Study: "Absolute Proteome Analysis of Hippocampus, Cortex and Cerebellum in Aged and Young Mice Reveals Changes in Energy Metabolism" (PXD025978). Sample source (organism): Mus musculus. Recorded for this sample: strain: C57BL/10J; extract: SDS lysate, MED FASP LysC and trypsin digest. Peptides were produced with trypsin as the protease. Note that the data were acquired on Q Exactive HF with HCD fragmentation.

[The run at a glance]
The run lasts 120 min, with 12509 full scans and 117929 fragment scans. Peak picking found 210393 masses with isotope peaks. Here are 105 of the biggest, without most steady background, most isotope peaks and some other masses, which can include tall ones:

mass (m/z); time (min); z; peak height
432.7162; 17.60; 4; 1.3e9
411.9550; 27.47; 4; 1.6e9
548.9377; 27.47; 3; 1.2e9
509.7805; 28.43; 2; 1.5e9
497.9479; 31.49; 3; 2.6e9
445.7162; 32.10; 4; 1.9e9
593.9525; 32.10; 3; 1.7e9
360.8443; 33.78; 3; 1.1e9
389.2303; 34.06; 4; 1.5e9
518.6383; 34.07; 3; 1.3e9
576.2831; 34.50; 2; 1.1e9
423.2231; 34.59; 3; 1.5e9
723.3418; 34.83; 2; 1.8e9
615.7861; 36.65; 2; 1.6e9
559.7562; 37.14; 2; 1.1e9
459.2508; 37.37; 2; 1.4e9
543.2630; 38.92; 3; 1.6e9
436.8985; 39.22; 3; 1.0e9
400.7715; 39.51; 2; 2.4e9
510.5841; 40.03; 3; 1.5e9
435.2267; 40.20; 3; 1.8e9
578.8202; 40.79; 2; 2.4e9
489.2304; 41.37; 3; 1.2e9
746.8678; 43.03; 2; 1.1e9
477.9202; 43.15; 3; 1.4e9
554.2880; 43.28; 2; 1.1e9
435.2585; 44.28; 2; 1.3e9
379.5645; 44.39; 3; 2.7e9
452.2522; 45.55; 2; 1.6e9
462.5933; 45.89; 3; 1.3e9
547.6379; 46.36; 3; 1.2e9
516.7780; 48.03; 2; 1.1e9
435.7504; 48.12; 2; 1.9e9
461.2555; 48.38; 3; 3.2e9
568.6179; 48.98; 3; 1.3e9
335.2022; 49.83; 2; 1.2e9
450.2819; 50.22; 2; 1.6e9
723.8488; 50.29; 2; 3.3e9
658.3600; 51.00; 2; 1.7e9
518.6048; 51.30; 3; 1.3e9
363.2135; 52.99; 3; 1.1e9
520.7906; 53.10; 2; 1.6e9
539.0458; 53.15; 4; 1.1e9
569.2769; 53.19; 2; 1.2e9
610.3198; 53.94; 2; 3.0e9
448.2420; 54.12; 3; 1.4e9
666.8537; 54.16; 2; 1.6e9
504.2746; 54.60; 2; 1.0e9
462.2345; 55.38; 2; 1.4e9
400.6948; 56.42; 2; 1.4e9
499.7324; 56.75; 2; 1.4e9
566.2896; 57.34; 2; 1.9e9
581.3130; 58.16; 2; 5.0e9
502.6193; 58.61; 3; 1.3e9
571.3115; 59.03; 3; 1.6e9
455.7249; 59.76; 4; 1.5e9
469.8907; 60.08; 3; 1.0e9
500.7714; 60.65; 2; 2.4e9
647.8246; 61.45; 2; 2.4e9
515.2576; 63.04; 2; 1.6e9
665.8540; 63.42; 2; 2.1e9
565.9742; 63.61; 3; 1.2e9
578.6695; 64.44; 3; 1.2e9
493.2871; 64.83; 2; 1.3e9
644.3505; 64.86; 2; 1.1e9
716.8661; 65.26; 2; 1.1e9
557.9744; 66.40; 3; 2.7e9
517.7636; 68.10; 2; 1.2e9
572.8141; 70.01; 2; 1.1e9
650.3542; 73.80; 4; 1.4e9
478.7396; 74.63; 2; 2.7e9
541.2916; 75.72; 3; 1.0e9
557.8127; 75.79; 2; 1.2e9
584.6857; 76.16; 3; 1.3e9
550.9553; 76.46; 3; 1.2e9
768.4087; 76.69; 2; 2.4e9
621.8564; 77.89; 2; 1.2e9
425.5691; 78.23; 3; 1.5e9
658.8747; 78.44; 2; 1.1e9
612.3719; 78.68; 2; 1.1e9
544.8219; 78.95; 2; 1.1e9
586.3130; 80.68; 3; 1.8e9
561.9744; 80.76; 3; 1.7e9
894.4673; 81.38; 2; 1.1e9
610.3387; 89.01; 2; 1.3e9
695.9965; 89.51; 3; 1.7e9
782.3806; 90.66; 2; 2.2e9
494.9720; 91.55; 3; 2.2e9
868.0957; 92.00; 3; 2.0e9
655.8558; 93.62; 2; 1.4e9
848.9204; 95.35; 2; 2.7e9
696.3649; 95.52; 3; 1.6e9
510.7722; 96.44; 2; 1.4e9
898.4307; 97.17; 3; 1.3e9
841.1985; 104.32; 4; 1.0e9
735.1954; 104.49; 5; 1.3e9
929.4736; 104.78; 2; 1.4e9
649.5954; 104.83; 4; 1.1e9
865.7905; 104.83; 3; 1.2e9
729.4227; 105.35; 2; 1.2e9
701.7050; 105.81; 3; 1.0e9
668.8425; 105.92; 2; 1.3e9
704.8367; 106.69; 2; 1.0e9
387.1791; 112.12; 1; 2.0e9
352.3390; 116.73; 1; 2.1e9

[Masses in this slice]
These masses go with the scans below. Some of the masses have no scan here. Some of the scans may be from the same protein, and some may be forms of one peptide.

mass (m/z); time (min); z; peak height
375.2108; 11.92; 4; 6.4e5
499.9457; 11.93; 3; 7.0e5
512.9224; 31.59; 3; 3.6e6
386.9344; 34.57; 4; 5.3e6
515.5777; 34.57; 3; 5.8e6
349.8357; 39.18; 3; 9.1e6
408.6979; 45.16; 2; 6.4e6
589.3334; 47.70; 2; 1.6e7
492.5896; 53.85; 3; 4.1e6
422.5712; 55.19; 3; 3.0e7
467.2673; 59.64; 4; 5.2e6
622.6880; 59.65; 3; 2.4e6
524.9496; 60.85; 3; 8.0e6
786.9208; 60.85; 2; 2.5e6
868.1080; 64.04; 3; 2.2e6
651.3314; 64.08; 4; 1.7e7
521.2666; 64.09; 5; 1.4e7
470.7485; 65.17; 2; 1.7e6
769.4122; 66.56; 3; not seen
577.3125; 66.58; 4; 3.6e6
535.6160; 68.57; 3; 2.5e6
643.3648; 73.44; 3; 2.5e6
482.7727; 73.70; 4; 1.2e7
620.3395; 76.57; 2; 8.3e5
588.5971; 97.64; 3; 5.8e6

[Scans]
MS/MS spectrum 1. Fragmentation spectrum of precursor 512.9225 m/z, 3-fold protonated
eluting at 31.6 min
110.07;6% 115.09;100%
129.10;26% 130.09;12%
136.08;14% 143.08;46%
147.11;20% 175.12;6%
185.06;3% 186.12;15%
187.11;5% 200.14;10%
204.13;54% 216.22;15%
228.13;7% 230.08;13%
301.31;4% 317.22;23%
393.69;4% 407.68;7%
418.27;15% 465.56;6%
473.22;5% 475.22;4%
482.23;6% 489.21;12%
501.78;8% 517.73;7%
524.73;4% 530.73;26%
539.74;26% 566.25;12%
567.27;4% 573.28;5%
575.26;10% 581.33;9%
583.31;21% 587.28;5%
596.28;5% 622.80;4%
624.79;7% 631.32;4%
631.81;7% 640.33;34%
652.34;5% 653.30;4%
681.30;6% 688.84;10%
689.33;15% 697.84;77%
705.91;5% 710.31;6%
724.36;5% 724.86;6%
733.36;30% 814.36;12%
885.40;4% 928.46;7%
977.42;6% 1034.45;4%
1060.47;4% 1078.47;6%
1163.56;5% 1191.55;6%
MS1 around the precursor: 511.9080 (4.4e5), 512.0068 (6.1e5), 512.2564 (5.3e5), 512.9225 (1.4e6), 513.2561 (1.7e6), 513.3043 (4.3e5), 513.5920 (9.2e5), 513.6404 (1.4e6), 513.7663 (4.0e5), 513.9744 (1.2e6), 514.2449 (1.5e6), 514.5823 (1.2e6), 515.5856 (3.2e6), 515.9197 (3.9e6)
Fragment annotation: none
Possible identities: not identified

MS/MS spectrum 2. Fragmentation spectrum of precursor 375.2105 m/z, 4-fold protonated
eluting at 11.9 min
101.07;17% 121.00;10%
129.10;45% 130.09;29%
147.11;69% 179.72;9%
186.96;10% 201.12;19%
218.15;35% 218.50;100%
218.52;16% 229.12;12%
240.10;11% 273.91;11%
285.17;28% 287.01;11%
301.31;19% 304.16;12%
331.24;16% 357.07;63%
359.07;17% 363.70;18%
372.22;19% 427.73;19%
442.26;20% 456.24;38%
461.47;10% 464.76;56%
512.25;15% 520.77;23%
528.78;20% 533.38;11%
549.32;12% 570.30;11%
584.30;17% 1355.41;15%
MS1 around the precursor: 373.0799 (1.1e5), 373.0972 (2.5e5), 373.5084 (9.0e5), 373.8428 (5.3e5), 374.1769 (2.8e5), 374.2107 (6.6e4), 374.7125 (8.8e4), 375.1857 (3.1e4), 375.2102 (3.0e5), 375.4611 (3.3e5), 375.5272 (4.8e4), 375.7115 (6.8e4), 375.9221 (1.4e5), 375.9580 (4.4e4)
Fragment annotation: 147.11 y1 | 218.15 y2 | 331.24 y3 | 285.17 b2 | 363.70 b6(2+) | 427.73 b7(2+) | 456.24 b8(2+) | 584.30 b10(2+) | 129.10 y1-H2O | 130.09 y1-NH3 | 201.12 y2-NH3 | 442.26 y4-NH3 | 520.77 y9-NH3(2+) | 101.07 immonium Q
Possible identities: {"RQVGREQGQQLAK": 0.99}

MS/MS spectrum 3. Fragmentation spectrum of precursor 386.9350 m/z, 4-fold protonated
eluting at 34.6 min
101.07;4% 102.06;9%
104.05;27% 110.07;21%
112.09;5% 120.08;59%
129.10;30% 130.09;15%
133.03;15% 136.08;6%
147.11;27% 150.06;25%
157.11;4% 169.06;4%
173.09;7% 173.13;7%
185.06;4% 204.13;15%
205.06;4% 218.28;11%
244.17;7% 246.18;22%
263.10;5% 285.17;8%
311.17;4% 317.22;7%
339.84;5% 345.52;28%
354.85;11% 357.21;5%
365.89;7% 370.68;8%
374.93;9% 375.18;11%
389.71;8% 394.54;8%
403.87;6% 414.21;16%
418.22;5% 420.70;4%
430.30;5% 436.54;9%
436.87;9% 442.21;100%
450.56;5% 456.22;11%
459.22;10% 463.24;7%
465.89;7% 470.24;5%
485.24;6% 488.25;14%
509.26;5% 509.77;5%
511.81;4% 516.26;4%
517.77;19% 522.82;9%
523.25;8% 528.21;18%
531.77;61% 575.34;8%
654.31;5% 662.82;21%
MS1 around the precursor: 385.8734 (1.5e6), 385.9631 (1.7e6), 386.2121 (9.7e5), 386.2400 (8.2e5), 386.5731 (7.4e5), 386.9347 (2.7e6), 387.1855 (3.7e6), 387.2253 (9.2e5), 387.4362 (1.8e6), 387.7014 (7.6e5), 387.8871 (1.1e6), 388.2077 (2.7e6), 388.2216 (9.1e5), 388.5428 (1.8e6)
Fragment annotation: 150.06 y1 | 285.17 b2 | 414.21 b3 | 485.24 b4 | 389.71 b6(2+) | 463.24 b7(2+) | 531.77 b8(2+) | 354.85 b8(3+) | 403.87 b9(3+) | 662.82 b10(2+) | 442.21 b10(3+) | 465.89 b11(3+) | 654.31 b10-NH3(2+) | 263.10 internal-FD | 101.07 immonium Q | 102.06 immonium E | 104.05 immonium M | 110.07 immonium H | 112.09 immonium R-NH3 | 120.08 immonium F
Possible identities: {"RQEAHRFHFDAM": 0.99}

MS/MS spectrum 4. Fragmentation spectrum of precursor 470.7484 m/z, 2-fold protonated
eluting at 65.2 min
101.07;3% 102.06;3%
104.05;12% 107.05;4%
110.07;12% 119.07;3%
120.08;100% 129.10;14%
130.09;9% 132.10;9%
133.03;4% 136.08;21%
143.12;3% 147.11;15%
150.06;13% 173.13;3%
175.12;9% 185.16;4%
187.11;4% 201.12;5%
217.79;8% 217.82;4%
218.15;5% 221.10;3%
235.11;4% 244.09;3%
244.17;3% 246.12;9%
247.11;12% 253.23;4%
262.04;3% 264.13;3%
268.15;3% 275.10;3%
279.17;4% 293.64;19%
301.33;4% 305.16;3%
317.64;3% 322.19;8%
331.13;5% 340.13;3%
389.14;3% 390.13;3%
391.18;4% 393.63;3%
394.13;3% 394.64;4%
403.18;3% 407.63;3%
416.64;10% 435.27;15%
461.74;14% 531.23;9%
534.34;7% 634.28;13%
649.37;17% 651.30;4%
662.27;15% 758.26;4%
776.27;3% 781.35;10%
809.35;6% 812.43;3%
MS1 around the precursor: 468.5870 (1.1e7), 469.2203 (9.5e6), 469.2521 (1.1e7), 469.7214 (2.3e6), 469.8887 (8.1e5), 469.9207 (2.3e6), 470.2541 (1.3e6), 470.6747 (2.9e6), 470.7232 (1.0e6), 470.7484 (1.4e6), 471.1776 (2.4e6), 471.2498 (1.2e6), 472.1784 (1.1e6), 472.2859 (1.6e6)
Fragment annotation: 175.12 y1 | 322.19 y2 | 435.27 y3 | 534.34 y4 | 649.37 y5 | 812.43 y6 | 305.16 y2-NH3 | 275.10 b2-NH3 | 389.14 b3-H2O | 390.13 b3-NH3 | 101.07 a1 | 264.13 a2 | 461.74 prec-H2O(2+) | 120.08 immonium F | 136.08 immonium Y
Possible identities: {"QYDVLFR": 0.99}

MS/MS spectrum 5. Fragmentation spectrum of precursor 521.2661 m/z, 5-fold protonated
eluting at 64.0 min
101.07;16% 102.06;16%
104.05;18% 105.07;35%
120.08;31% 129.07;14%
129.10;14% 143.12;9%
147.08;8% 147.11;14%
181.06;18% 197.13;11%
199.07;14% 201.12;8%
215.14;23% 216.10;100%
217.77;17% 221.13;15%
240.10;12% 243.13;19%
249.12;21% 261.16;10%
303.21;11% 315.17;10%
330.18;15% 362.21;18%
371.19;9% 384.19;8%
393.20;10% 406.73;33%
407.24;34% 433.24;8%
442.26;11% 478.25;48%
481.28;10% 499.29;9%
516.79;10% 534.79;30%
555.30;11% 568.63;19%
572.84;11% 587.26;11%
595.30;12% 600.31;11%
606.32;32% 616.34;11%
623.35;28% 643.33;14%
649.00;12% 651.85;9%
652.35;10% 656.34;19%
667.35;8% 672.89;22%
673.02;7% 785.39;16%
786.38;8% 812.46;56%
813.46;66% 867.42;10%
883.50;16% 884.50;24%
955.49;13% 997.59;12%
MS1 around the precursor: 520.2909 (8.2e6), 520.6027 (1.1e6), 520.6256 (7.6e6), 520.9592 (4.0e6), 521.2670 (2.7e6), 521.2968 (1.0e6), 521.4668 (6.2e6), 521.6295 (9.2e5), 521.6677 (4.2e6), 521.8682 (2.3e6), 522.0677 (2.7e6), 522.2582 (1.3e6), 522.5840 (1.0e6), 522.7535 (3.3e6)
Fragment annotation: 147.11 y1 | 303.21 y2 | 555.30 y4 | 656.34 y5 | 785.39 y6 | 393.20 y6(2+) | 955.49 y8 | 478.25 y8(2+) | 534.79 y9(2+) | 600.31 y10(2+) | 568.63 y15(3+) | 606.32 y16(3+) | 649.00 y17(3+) | 243.13 b2 | 371.19 b3 | 587.26 b5 | 129.10 y1-H2O | 384.19 y6-H2O(2+) | 215.14 a2 | 101.07 immonium Q | 102.06 immonium E | 104.05 immonium M | 120.08 immonium F
Possible identities: {"LEQSEAQLGRGSFMLGLETHDRK": 0.99}
Looks chimeric with: SQVTFLAPVTRPDK, 3+, precursor 520.29. Ions: 216.10 b2 | 315.17 b3 | 616.34 y5 | 812.46 y7 | 883.50 y8

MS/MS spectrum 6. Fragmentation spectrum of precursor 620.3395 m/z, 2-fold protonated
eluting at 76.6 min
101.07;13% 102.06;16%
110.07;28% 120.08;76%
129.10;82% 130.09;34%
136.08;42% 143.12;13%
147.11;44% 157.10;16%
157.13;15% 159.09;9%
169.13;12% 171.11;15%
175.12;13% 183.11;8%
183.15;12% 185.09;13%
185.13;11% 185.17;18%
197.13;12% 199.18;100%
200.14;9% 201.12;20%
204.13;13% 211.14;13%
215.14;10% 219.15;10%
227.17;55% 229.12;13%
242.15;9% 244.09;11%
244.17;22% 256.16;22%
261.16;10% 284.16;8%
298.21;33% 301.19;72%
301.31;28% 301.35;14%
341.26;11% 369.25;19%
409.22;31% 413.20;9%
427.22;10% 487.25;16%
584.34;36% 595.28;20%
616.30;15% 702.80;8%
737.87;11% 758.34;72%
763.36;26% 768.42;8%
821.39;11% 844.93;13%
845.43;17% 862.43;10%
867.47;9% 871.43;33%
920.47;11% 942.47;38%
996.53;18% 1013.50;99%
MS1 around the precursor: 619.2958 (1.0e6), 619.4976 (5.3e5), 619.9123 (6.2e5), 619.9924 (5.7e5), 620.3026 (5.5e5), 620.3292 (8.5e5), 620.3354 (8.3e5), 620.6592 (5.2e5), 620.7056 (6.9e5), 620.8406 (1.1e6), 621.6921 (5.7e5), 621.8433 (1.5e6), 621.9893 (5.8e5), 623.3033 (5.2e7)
Fragment annotation: 175.12 y1 | 409.22 y3 | 595.28 y5 | 758.34 y6 | 871.43 y7 | 942.47 y8 | 1013.50 y9 | 227.17 b2 | 298.21 b3 | 369.25 b4 | 199.18 a2 | 341.26 a4 | 256.16 internal-IAA | 136.08 immonium Y
Possible identities: {"LIAAIYADYAR": 0.99}

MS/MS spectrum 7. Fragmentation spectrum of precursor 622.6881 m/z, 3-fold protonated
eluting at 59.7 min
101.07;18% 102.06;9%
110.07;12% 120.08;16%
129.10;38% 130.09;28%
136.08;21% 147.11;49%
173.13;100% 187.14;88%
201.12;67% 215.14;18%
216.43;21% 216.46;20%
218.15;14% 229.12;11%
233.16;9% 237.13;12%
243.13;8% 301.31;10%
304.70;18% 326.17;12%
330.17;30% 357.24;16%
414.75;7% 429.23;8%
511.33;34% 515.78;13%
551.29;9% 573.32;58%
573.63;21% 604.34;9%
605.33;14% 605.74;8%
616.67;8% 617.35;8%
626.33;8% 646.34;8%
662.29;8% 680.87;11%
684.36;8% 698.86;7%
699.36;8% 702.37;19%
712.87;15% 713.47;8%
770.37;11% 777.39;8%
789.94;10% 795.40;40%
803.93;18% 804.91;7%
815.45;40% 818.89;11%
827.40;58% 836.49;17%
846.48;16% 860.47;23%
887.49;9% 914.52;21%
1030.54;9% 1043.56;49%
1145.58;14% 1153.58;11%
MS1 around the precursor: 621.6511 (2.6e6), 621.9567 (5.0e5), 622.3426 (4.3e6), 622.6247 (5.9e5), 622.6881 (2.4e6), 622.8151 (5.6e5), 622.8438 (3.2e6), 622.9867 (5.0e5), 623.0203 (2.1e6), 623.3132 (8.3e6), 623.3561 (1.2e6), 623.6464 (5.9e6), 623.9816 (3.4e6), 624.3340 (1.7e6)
Fragment annotation: 147.11 y1 | 187.14 y3(2+) | 713.47 y6 | 357.24 y6(2+) | 414.75 y7(2+) | 1030.54 y9 | 515.78 y9(2+) | 1145.58 y10 | 511.33 b4 | 304.70 b5(2+) | 836.49 b7 | 1153.58 b10 | 698.86 b12(2+) | 803.93 b14(2+) | 860.47 b15(2+) | 129.10 y1-H2O | 130.09 y1-NH3 | 326.17 internal-PID | 101.07 immonium Q | 699.36 b12(2+)+i
Possible identities: {"IRQLPIDSDDSRPLLK": 0.99}
Looks chimeric with: TVEVLEPEVTK, 2+, precursor 622.34. Ions: 201.12 b2 | 330.17 b3 | 429.23 b4 | 573.32 y5 | 702.37 y6 | 815.45 y7 | 914.52 y8 | 1043.56 y9

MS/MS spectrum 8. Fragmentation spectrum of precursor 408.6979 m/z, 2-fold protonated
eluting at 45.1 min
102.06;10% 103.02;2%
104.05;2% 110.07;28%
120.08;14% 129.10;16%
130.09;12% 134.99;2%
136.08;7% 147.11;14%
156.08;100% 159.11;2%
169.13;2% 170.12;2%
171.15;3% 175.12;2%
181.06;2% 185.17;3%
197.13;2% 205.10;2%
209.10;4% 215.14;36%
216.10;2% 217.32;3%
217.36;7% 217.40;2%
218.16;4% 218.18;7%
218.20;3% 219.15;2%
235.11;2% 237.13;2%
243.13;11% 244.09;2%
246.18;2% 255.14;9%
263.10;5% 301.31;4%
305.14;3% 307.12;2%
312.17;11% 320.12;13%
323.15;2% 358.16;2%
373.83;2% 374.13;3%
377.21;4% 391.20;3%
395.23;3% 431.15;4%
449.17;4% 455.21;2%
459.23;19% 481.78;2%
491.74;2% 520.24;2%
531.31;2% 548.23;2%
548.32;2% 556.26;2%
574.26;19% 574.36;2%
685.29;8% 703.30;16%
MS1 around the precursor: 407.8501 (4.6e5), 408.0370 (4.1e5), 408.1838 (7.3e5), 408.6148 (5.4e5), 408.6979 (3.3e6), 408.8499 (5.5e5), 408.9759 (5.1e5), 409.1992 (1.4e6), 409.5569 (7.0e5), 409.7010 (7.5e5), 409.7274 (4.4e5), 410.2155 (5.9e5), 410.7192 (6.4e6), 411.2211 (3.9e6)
Fragment annotation: 156.08 y1 | 255.14 y2 | 312.17 y3 | 459.23 y4 | 574.26 y5 | 703.30 y6 | 243.13 b2 | 358.16 b3 | 237.13 y2-H2O | 685.29 y6-H2O | 215.14 a2 | 205.10 internal-FG | 235.11 internal-DF-CO | 263.10 internal-DF | 320.12 internal-DFG | 449.17 internal-EDFG | 102.06 immonium E | 110.07 immonium H | 120.08 immonium F
Possible identities: {"IEDFGVH": 0.99}

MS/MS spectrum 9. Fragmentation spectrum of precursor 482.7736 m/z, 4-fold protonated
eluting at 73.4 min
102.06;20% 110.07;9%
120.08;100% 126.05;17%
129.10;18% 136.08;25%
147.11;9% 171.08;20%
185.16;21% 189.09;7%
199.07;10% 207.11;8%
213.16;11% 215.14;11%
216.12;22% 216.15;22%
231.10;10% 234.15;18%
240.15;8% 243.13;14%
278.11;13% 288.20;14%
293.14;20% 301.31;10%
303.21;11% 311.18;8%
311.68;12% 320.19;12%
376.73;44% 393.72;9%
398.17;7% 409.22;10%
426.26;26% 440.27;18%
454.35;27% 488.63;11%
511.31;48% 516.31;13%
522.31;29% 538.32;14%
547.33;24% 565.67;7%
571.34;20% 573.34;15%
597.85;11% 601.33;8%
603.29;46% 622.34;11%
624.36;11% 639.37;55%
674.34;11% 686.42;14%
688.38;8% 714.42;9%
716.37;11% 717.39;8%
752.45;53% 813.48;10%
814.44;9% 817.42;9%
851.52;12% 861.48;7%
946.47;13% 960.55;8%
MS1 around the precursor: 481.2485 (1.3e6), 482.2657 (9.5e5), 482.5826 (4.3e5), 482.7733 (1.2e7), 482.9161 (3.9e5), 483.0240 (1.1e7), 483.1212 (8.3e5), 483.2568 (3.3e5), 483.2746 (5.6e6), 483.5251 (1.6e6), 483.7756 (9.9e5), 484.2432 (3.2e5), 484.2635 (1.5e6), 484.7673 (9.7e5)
Fragment annotation: 147.11 y1 | 303.21 y2 | 440.27 y3 | 511.31 y4 | 639.37 y5 | 320.19 y5(2+) | 752.45 y6 | 376.73 y6(2+) | 851.52 y7 | 426.26 y7(2+) | 547.33 y9(2+) | 597.85 y10(2+) | 488.63 y12(3+) | 522.31 y13(3+) | 571.34 y14(3+) | 129.10 y1-H2O | 622.34 y5-NH3 | 311.68 y5-NH3(2+) | 538.32 y9-H2O(2+) | 199.07 b2-H2O | 603.29 b5-H2O | 716.37 b6-H2O | 817.42 b7-H2O | 409.22 b7-H2O(2+) | 946.47 b8-H2O | 102.06 a1 | 189.09 a2 | 185.16 internal-LV-CO | 213.16 internal-LV | 215.14 internal-LT | 231.10 internal-TE | 243.13 internal-EL | 110.07 immonium H | 120.08 immonium F
Possible identities: {"ESFTRLTELVLQAHRK": 0.99}

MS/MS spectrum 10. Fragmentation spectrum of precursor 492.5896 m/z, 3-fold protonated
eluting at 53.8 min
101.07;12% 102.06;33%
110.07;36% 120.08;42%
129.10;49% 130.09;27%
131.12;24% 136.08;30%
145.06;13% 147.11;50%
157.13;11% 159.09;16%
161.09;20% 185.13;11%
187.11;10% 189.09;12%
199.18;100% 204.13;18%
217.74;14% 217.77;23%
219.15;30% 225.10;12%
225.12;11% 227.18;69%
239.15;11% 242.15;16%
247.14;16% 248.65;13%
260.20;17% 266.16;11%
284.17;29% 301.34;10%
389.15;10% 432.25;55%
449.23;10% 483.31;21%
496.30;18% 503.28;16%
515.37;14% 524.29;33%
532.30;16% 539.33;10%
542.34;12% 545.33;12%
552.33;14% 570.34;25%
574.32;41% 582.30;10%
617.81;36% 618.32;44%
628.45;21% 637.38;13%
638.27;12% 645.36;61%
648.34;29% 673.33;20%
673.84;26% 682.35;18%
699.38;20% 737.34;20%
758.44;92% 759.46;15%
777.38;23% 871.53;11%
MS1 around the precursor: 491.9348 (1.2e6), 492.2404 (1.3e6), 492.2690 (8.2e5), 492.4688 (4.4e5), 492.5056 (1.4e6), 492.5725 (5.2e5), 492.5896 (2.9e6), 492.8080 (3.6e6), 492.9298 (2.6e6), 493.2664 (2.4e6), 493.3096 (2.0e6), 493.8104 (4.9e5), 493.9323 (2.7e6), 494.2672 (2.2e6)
Fragment annotation: 147.11 y1 | 260.20 y2 | 545.33 y5 | 648.34 y6 | 777.38 y7 | 483.31 b4 | 570.34 b5 | 699.38 b6 | 129.10 y1-H2O | 130.09 y1-NH3 | 239.15 b2-NH3 | 120.08 b2-NH3(2+) | 552.33 b5-H2O | 682.35 b6-NH3 | 542.34 a5 | 102.06 immonium E
Possible identities: {"VRLNSEECADVLK": 0.99}
Looks chimeric with: ILLAAAPTSK, 2+, precursor 492.81. Ions: 227.18 b2 | 432.25 y4 | 503.28 y5 | 574.32 y6 | 645.36 y7 | 758.44 y8 | 871.53 y9

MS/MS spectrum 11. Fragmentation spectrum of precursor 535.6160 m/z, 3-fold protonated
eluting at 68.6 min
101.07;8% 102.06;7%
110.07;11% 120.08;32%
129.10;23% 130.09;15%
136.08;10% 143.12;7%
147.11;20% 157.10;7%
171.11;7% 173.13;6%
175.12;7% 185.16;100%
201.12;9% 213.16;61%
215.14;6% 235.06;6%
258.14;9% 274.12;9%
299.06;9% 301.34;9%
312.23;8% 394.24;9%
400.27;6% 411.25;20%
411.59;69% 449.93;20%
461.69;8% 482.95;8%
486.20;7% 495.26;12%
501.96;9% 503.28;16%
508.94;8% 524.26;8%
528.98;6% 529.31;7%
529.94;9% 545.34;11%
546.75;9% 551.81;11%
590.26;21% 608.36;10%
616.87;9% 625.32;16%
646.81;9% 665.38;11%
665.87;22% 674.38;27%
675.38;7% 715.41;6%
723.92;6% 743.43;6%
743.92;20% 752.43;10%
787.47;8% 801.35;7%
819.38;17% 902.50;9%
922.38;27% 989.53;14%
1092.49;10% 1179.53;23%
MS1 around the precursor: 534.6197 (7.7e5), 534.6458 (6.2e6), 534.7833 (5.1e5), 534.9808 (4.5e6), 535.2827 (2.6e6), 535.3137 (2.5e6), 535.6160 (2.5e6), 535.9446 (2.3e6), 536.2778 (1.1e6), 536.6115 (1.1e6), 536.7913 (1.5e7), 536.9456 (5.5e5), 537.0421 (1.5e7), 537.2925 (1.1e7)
Fragment annotation: 147.11 y1 | 400.27 y3 | 503.28 y4 | 819.38 y7 | 922.38 y8 | 461.69 y8(2+) | 1092.49 y10 | 546.75 y10(2+) | 1179.53 y11 | 590.26 y11(2+) | 646.81 y12(2+) | 213.16 b2 | 312.23 b3 | 129.10 y1-H2O | 130.09 y1-NH3 | 185.16 a2 | 258.14 internal-LSG | 274.12 internal-GLC
Possible identities: {"VIVLSGLCSNDCPRK via the M+1 peak": 0.99}

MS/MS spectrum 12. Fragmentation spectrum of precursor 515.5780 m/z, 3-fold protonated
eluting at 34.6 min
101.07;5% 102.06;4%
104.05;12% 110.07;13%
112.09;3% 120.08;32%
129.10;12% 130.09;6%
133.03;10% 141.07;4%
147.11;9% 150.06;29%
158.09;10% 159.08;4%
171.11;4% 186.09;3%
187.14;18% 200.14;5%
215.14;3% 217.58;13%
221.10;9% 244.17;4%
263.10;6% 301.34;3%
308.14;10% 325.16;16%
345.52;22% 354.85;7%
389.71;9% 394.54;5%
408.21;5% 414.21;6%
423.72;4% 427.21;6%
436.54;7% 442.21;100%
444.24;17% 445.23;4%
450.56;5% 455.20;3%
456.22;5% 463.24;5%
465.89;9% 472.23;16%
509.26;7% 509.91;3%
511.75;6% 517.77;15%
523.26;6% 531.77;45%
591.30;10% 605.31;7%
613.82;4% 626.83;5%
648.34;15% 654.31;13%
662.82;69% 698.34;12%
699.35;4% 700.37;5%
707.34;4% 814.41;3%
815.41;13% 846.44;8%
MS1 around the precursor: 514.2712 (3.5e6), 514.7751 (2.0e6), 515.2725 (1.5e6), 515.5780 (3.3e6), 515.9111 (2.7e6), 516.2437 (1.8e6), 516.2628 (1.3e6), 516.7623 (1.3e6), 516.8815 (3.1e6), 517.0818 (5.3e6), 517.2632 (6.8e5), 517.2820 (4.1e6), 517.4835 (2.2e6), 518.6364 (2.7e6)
Same neutral mass as scan 3, in a different charge state and at about the same time. The peaks in common include that scan's b3, b6(2+), b7(2+), b8(2+), b10(2+) and y1.
Fragment annotation: 150.06 y1 | 221.10 y2 | 414.21 b3 | 389.71 b6(2+) | 463.24 b7(2+) | 531.77 b8(2+) | 605.31 b9(2+) | 662.82 b10(2+) | 698.34 b11(2+) | 523.26 b8-NH3(2+) | 654.31 b10-NH3(2+) | 509.91 prec-NH3(3+) | 101.07 immonium Q | 102.06 immonium E | 104.05 immonium M | 110.07 immonium H | 112.09 immonium R-NH3 | 120.08 immonium F
Possible identities: {"RQEAHRFHFDAM": 0.99}

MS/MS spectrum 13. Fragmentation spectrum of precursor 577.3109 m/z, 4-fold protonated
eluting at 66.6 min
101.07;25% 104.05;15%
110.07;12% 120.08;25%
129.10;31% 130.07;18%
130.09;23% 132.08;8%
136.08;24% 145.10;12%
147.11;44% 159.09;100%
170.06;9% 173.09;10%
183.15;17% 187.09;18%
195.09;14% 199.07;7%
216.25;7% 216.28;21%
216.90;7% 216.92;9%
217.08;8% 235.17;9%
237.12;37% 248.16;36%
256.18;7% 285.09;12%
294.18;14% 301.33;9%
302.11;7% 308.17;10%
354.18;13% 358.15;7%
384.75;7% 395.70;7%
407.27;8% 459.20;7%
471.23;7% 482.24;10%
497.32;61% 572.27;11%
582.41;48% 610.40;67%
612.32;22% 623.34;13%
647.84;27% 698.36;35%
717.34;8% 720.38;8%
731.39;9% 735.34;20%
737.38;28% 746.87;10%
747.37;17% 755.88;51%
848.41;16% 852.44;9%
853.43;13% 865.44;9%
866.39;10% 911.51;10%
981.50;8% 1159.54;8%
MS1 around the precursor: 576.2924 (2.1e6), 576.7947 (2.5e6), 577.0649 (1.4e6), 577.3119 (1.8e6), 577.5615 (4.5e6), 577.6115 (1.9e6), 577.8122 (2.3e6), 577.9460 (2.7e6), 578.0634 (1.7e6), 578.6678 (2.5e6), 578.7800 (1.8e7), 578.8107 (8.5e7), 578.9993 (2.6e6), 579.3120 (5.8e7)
Fragment annotation: 147.11 y1 | 248.16 y2 | 612.32 y10(2+) | 647.84 y11(2+) | 698.36 y12(2+) | 755.88 y13(2+) | 256.18 b2 | 497.32 b4 | 610.40 b5 | 911.51 b7 | 129.10 y1-H2O | 130.09 y1-NH3 | 746.87 y13-H2O(2+) | 120.08 b2-NH3(2+) | 582.41 a5 | 145.10 internal-TA-CO | 173.09 internal-TA | 199.07 internal-DT-H2O | 217.08 internal-DT | 302.11 internal-WD | 471.23 internal-GQER | 101.07 immonium Q | 136.08 immonium Y | 159.09 immonium W | 747.37 y13-H2O(2+)+i
Possible identities: {"VRIQIWDTAGQERYQTITK": 0.99}
Looks chimeric with: TYGHLYMQNSELFK, 3+, precursor 577.61. Ions: 294.18 y2 | 407.27 y3 | 459.20 b4 | 623.34 y5 | 735.34 b6 | 737.38 y6 | 865.44 y7 | 866.39 b7 | 1159.54 y9

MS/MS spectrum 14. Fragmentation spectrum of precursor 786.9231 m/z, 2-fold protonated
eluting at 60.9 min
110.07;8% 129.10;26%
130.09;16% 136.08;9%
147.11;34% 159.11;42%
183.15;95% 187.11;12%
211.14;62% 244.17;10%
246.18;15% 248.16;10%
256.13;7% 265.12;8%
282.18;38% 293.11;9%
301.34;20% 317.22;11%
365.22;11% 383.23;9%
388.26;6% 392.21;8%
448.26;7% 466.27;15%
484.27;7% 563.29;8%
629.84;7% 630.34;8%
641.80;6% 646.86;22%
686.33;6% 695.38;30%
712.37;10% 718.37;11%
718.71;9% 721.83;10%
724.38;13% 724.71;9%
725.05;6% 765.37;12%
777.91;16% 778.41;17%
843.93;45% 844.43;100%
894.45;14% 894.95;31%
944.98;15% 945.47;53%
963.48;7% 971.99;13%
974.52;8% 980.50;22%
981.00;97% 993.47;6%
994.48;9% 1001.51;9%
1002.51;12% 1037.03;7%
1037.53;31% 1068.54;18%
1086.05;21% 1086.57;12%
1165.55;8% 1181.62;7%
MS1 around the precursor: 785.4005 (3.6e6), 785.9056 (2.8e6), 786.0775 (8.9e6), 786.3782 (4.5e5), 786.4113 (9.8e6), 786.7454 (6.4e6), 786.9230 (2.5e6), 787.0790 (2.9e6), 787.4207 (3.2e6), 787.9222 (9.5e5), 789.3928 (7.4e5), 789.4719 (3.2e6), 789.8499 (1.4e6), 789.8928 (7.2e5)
Fragment annotation: 147.11 y1 | 248.16 y2 | 392.21 y4 | 712.37 b8 | 1068.54 b11 | 1181.62 b12 | 129.10 y1-H2O | 130.09 y1-NH3 | 844.43 y8-NH3 | 777.91 prec-H2O(2+) | 778.41 prec-NH3(2+)
Possible identities: {"AGAAGRDLLNELGSTK": 0.90}

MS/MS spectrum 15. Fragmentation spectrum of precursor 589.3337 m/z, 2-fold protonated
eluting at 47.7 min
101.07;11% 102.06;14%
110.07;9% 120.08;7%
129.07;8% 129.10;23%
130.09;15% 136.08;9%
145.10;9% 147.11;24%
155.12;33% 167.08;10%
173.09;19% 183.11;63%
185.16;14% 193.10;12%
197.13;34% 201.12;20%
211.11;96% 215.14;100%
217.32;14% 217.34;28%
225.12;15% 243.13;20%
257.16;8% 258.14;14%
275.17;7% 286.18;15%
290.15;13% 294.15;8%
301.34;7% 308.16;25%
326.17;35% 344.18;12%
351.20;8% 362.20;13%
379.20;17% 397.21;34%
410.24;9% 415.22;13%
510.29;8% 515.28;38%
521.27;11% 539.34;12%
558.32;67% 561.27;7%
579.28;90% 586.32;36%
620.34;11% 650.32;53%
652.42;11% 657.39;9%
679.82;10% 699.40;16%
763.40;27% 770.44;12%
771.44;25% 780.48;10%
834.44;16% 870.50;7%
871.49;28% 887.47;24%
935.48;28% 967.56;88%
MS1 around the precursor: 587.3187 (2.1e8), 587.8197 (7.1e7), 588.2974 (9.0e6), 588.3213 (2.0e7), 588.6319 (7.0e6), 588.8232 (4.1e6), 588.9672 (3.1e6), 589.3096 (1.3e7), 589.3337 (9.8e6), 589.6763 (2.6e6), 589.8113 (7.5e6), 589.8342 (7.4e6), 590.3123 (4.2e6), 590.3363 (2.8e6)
Fragment annotation: 294.15 y3 | 521.27 y5 | 620.34 y6 | 215.14 b2 | 558.32 b6 | 657.39 b7 | 771.44 b8 | 197.13 b2-H2O | 120.08 immonium F
Possible identities: {"TISAGKVNLGAF": 0.40}

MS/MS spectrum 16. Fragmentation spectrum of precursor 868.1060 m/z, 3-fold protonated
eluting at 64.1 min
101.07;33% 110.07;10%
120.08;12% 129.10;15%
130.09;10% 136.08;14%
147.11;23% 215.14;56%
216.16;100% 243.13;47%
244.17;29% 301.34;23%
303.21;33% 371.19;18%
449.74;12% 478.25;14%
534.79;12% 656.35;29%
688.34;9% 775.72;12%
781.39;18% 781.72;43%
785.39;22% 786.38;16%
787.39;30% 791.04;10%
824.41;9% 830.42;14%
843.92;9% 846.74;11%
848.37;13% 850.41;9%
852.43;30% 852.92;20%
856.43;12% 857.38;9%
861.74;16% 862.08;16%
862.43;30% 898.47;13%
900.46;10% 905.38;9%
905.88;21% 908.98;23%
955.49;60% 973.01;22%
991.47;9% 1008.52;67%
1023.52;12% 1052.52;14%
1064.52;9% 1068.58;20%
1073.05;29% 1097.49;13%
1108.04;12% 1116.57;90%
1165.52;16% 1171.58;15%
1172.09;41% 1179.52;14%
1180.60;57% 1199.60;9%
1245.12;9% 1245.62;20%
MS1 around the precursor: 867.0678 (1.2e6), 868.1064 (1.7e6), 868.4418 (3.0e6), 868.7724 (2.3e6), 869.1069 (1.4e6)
The same neutral mass as scan 5, in a different charge state and at about the same time. Recurring here: scan 5's b3, y1, y2, y5, y6, y8, y8(2+) and y9(2+).
Fragment annotation: 147.11 y1 | 303.21 y2 | 656.35 y5 | 785.39 y6 | 898.47 y7 | 449.74 y7(2+) | 955.49 y8 | 478.25 y8(2+) | 1068.58 y9 | 534.79 y9(2+) | 852.43 y15(2+) | 908.98 y16(2+) | 973.01 y17(2+) | 1008.52 y18(2+) | 1073.05 y19(2+) | 1116.57 y20(2+) | 1180.60 y21(2+) | 1245.12 y22(2+) | 830.42 y22(3+) | 243.13 b2 | 371.19 b3 | 824.41 b15(2+) | 852.92 b16(2+) | 129.10 y1-H2O | 130.09 y1-NH3 | 1108.04 y20-NH3(2+) | 1171.58 y21-H2O(2+) | 1172.09 y21-NH3(2+) | 843.92 b16-H2O(2+) | 900.46 b17-H2O(2+) | 215.14 a2 | 862.43 prec-NH3(3+) | 101.07 immonium Q | 110.07 immonium H | 120.08 immonium F | 1245.62 y22(2+)+i
Possible identities: {"LEQSEAQLGRGSFMLGLETHDRK": 0.99}

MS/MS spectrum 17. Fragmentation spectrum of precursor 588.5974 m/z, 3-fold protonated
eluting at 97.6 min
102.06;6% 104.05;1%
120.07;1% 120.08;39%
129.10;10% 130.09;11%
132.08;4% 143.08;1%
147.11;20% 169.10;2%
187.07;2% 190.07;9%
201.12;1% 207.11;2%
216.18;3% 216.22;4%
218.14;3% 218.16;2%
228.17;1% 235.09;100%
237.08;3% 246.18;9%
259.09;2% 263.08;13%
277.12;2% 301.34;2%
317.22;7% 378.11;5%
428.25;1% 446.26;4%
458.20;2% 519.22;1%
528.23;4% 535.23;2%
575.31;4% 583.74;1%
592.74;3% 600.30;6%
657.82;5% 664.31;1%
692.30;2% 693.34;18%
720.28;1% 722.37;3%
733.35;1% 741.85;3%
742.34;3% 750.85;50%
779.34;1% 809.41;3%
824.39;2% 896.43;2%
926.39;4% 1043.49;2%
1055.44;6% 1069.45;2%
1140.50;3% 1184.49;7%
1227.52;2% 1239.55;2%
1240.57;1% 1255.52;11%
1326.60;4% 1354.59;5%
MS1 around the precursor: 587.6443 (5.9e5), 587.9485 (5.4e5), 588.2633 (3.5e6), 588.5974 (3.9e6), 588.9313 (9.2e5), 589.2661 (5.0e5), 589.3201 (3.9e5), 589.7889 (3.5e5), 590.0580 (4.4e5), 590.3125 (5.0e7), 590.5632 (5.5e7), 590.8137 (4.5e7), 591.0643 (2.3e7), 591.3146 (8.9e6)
Fragment annotation: none
Possible identities: none found

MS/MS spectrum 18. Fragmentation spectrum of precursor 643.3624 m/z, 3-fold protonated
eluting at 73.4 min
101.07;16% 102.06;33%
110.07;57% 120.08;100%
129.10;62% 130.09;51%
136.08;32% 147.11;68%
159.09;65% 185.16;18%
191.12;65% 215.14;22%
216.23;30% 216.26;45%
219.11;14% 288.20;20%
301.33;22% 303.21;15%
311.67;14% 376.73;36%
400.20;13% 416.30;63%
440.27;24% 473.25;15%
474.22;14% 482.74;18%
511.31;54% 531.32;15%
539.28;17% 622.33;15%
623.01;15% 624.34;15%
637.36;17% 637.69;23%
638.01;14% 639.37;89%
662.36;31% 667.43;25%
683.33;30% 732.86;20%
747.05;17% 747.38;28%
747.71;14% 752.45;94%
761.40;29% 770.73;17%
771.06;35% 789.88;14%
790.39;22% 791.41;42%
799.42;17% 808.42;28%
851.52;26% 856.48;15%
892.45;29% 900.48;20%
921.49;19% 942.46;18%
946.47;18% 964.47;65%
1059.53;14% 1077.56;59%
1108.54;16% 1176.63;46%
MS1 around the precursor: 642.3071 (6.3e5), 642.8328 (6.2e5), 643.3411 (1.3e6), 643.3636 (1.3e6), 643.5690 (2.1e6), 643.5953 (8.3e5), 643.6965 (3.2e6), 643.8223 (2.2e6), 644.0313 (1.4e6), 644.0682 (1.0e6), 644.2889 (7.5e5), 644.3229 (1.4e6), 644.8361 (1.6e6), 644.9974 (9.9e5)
The same neutral mass as scan 9, at another charge and at about the same time. Shared peaks include scan 9's y1, y2, y3, y4, y5, y6, y6(2+) and y7.
Fragment annotation: 147.11 y1 | 303.21 y2 | 440.27 y3 | 511.31 y4 | 639.37 y5 | 752.45 y6 | 376.73 y6(2+) | 851.52 y7 | 964.47 b8 | 482.74 b8(2+) | 1077.56 b9 | 539.28 b9(2+) | 1176.63 b10 | 129.10 y1-H2O | 130.09 y1-NH3 | 311.67 y5-NH3(2+) | 946.47 b8-H2O | 474.22 b8-NH3(2+) | 102.06 a1 | 637.36 prec-H2O(3+) | 637.69 prec-NH3(3+) | 215.14 internal-LT | 101.07 immonium Q | 110.07 immonium H | 120.08 immonium F
Possible identities: {"ESFTRLTELVLQAHRK": 0.99}

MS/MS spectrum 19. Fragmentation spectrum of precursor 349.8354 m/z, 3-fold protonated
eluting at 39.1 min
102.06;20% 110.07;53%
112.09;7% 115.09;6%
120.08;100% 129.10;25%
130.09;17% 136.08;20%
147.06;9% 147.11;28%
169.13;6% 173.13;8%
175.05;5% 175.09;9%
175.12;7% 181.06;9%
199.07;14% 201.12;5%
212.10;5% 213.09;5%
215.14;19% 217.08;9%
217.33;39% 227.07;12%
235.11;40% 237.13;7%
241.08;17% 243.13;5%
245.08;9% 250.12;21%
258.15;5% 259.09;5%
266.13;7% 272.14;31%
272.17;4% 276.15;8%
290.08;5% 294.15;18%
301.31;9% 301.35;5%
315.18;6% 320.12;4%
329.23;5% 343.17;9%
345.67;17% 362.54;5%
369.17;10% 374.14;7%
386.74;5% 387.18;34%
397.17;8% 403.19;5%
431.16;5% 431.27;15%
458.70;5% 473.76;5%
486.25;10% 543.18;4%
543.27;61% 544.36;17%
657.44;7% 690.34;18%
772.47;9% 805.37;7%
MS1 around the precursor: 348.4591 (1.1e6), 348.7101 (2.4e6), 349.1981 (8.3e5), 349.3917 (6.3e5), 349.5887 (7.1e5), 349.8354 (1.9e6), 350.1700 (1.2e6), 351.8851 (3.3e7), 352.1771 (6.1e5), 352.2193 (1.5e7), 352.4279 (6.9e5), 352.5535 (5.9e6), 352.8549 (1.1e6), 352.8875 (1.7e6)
Against scan 8, this peptide measures about 231.10 Da heavier. Shared peaks include that scan's b2. Moved by the same mass: that scan's y1 to 387.18 (y3 here), y2 to 486.25 (y4 here), y3 to 543.27 (y5 here), y4 to 690.34 (y6 here), y5 to 805.37 (y7 here).
Fragment annotation: 147.11 y1 | 250.12 y2 | 387.18 y3 | 486.25 y4 | 543.27 y5 | 272.14 y5(2+) | 690.34 y6 | 345.67 y6(2+) | 805.37 y7 | 403.19 y7(2+) | 243.13 b2 | 129.10 y1-H2O | 130.09 y1-NH3 | 369.17 y3-H2O | 458.70 y8-H2O(2+) | 215.14 a2 | 217.08 internal-ED-CO | 227.07 internal-ED-H2O | 237.13 internal-VH | 241.08 internal-HC | 245.08 internal-ED | 294.15 internal-GVH | 320.12 internal-DFG | 397.17 internal-GVHC | 102.06 immonium E | 110.07 immonium H | 120.08 immonium F
Possible identities: {"IEDFGVHCK": 0.99}

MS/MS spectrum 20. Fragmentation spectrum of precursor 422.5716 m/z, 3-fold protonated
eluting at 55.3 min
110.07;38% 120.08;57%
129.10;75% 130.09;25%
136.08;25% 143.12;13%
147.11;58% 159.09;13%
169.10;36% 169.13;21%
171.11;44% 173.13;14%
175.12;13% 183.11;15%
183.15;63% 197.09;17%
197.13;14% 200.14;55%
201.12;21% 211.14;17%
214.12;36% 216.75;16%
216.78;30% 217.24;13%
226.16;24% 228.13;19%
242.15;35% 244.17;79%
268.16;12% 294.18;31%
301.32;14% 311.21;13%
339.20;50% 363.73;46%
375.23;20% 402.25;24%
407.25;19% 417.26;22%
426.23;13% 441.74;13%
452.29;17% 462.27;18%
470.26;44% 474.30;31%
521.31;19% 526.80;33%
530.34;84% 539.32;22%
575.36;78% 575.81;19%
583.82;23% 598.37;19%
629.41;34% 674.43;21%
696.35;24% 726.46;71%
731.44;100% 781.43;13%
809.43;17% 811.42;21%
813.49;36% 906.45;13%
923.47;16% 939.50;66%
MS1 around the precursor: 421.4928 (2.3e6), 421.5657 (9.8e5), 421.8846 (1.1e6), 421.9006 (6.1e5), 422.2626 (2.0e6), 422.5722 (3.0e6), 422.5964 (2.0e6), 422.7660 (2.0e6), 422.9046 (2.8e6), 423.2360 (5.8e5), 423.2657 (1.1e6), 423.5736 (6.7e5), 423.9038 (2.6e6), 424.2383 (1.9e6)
Fragment annotation: 147.11 y1 | 244.17 y2 | 441.74 y7(2+) | 939.50 y8 | 470.26 y8(2+) | 526.80 y9(2+) | 583.82 y10(2+) | 214.12 b2 | 129.10 y1-H2O | 130.09 y1-NH3 | 226.16 y2-H2O | 197.09 b2-NH3 | 242.15 internal-LGA | 120.08 immonium F | 136.08 immonium Y
Possible identities: {"VNLGAFRTYPK": 0.99}

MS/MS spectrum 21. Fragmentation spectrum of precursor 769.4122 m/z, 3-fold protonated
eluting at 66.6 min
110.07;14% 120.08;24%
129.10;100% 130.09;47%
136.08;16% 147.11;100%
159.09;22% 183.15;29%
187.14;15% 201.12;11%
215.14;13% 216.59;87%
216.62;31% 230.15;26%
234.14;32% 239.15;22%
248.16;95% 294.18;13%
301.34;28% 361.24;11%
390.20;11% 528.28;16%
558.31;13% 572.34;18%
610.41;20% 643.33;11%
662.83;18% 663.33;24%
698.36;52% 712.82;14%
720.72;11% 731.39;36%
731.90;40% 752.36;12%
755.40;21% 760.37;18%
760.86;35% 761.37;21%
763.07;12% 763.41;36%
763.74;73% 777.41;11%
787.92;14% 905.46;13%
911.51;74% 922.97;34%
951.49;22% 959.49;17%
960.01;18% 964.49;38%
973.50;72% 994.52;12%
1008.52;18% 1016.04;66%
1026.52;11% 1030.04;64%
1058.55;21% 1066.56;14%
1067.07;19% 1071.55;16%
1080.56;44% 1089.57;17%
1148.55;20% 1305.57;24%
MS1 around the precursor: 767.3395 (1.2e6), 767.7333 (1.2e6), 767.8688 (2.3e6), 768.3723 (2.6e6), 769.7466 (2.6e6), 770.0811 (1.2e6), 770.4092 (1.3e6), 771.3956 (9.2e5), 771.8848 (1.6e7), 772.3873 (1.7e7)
Same neutral mass as scan 13, at another charge and at about the same time. Recurring here: that scan's b5, b7, y1, y2 and y12(2+).
Fragment annotation: 147.11 y1 | 248.16 y2 | 361.24 y3 | 698.36 y12(2+) | 905.46 y15(2+) | 610.41 b5 | 911.51 b7 | 777.41 b13(2+) | 922.97 b15(2+) | 973.50 b16(2+) | 1030.04 b17(2+) | 1080.56 b18(2+) | 129.10 y1-H2O | 130.09 y1-NH3 | 230.15 y2-H2O | 572.34 y5-H2O | 239.15 b2-NH3 | 120.08 b2-NH3(2+) | 1066.56 b9-NH3 | 964.49 b16-H2O(2+) | 1071.55 b18-H2O(2+) | 763.41 prec-H2O(3+) | 763.74 prec-NH3(3+) | 187.14 internal-TI-CO | 215.14 internal-TI | 136.08 immonium Y | 159.09 immonium W
Possible identities: {"VRIQIWDTAGQERYQTITK": 0.90}

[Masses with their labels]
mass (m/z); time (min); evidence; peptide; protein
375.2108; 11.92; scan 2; RQVGREQGQQLAK; Rab15
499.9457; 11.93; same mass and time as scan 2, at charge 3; RQVGREQGQQLAK; Rab15
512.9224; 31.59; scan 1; unknown; -
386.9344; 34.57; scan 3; RQEAHRFHFDAM; Itfg1
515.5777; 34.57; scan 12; RQEAHRFHFDAM; Itfg1
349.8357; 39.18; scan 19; IEDFGVHCK; Cops5
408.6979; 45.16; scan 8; IEDFGVH; Cops5
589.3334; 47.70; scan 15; TISAGKVNLGAF (only a guess); Cops5, if the peptide is right
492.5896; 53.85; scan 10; VRLNSEECADVLK; Wdr11
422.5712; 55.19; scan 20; VNLGAFRTYPK; Cops5
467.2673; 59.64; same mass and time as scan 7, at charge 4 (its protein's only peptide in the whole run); IRQLPIDSDDSRPLLK; Grik3 (rests on one peptide)
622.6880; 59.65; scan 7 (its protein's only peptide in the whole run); IRQLPIDSDDSRPLLK; Grik3 (rests on one peptide)
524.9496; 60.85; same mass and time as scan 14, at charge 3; AGAAGRDLLNELGSTK; Wdr11
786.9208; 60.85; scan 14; AGAAGRDLLNELGSTK; Wdr11
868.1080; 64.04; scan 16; LEQSEAQLGRGSFMLGLETHDRK; Cops5
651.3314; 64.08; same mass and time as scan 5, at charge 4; LEQSEAQLGRGSFMLGLETHDRK; Cops5
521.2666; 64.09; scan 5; LEQSEAQLGRGSFMLGLETHDRK; Cops5
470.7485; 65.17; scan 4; QYDVLFR; Rab15
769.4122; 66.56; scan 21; VRIQIWDTAGQERYQTITK; Rab15
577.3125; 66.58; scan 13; VRIQIWDTAGQERYQTITK; Rab15
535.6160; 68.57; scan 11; VIVLSGLCSNDCPRK via the M+1 peak; Itfg1
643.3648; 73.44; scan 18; ESFTRLTELVLQAHRK; Rab15
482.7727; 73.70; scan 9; ESFTRLTELVLQAHRK; Rab15
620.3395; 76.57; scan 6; LIAAIYADYAR; Wdr11
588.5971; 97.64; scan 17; unknown; -

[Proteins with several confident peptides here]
- Scans 2, 4, 9, 13, 18 and 21: 4 peptides of Ras-related protein Rab-15 (Rab15, Q8K386). These scans cover residues 4-10, 57-75, 129-141 and 160-175 of its 212 residues.
- Scans 3, 11 and 12: 2 peptides of T-cell immunomodulatory protein (Itfg1, Q99KW9). These scans cover residues 440-454 and 599-610 of its 610 residues.
- Scans 5, 8, 16, 19 and 20: 4 peptides of COP9 signalosome complex subunit 5 (Cops5, O35864). These scans cover residues 181-191, 211-219 and 273-295 of its 334 residues. Scan 15 may belong here too.
- Scans 6, 10 and 14: 3 peptides of WD repeat-containing protein 11 (Wdr11, Q8K1X1). These scans cover residues 1097-1109, 1174-1184 and 1202-1217 of its 1223 residues.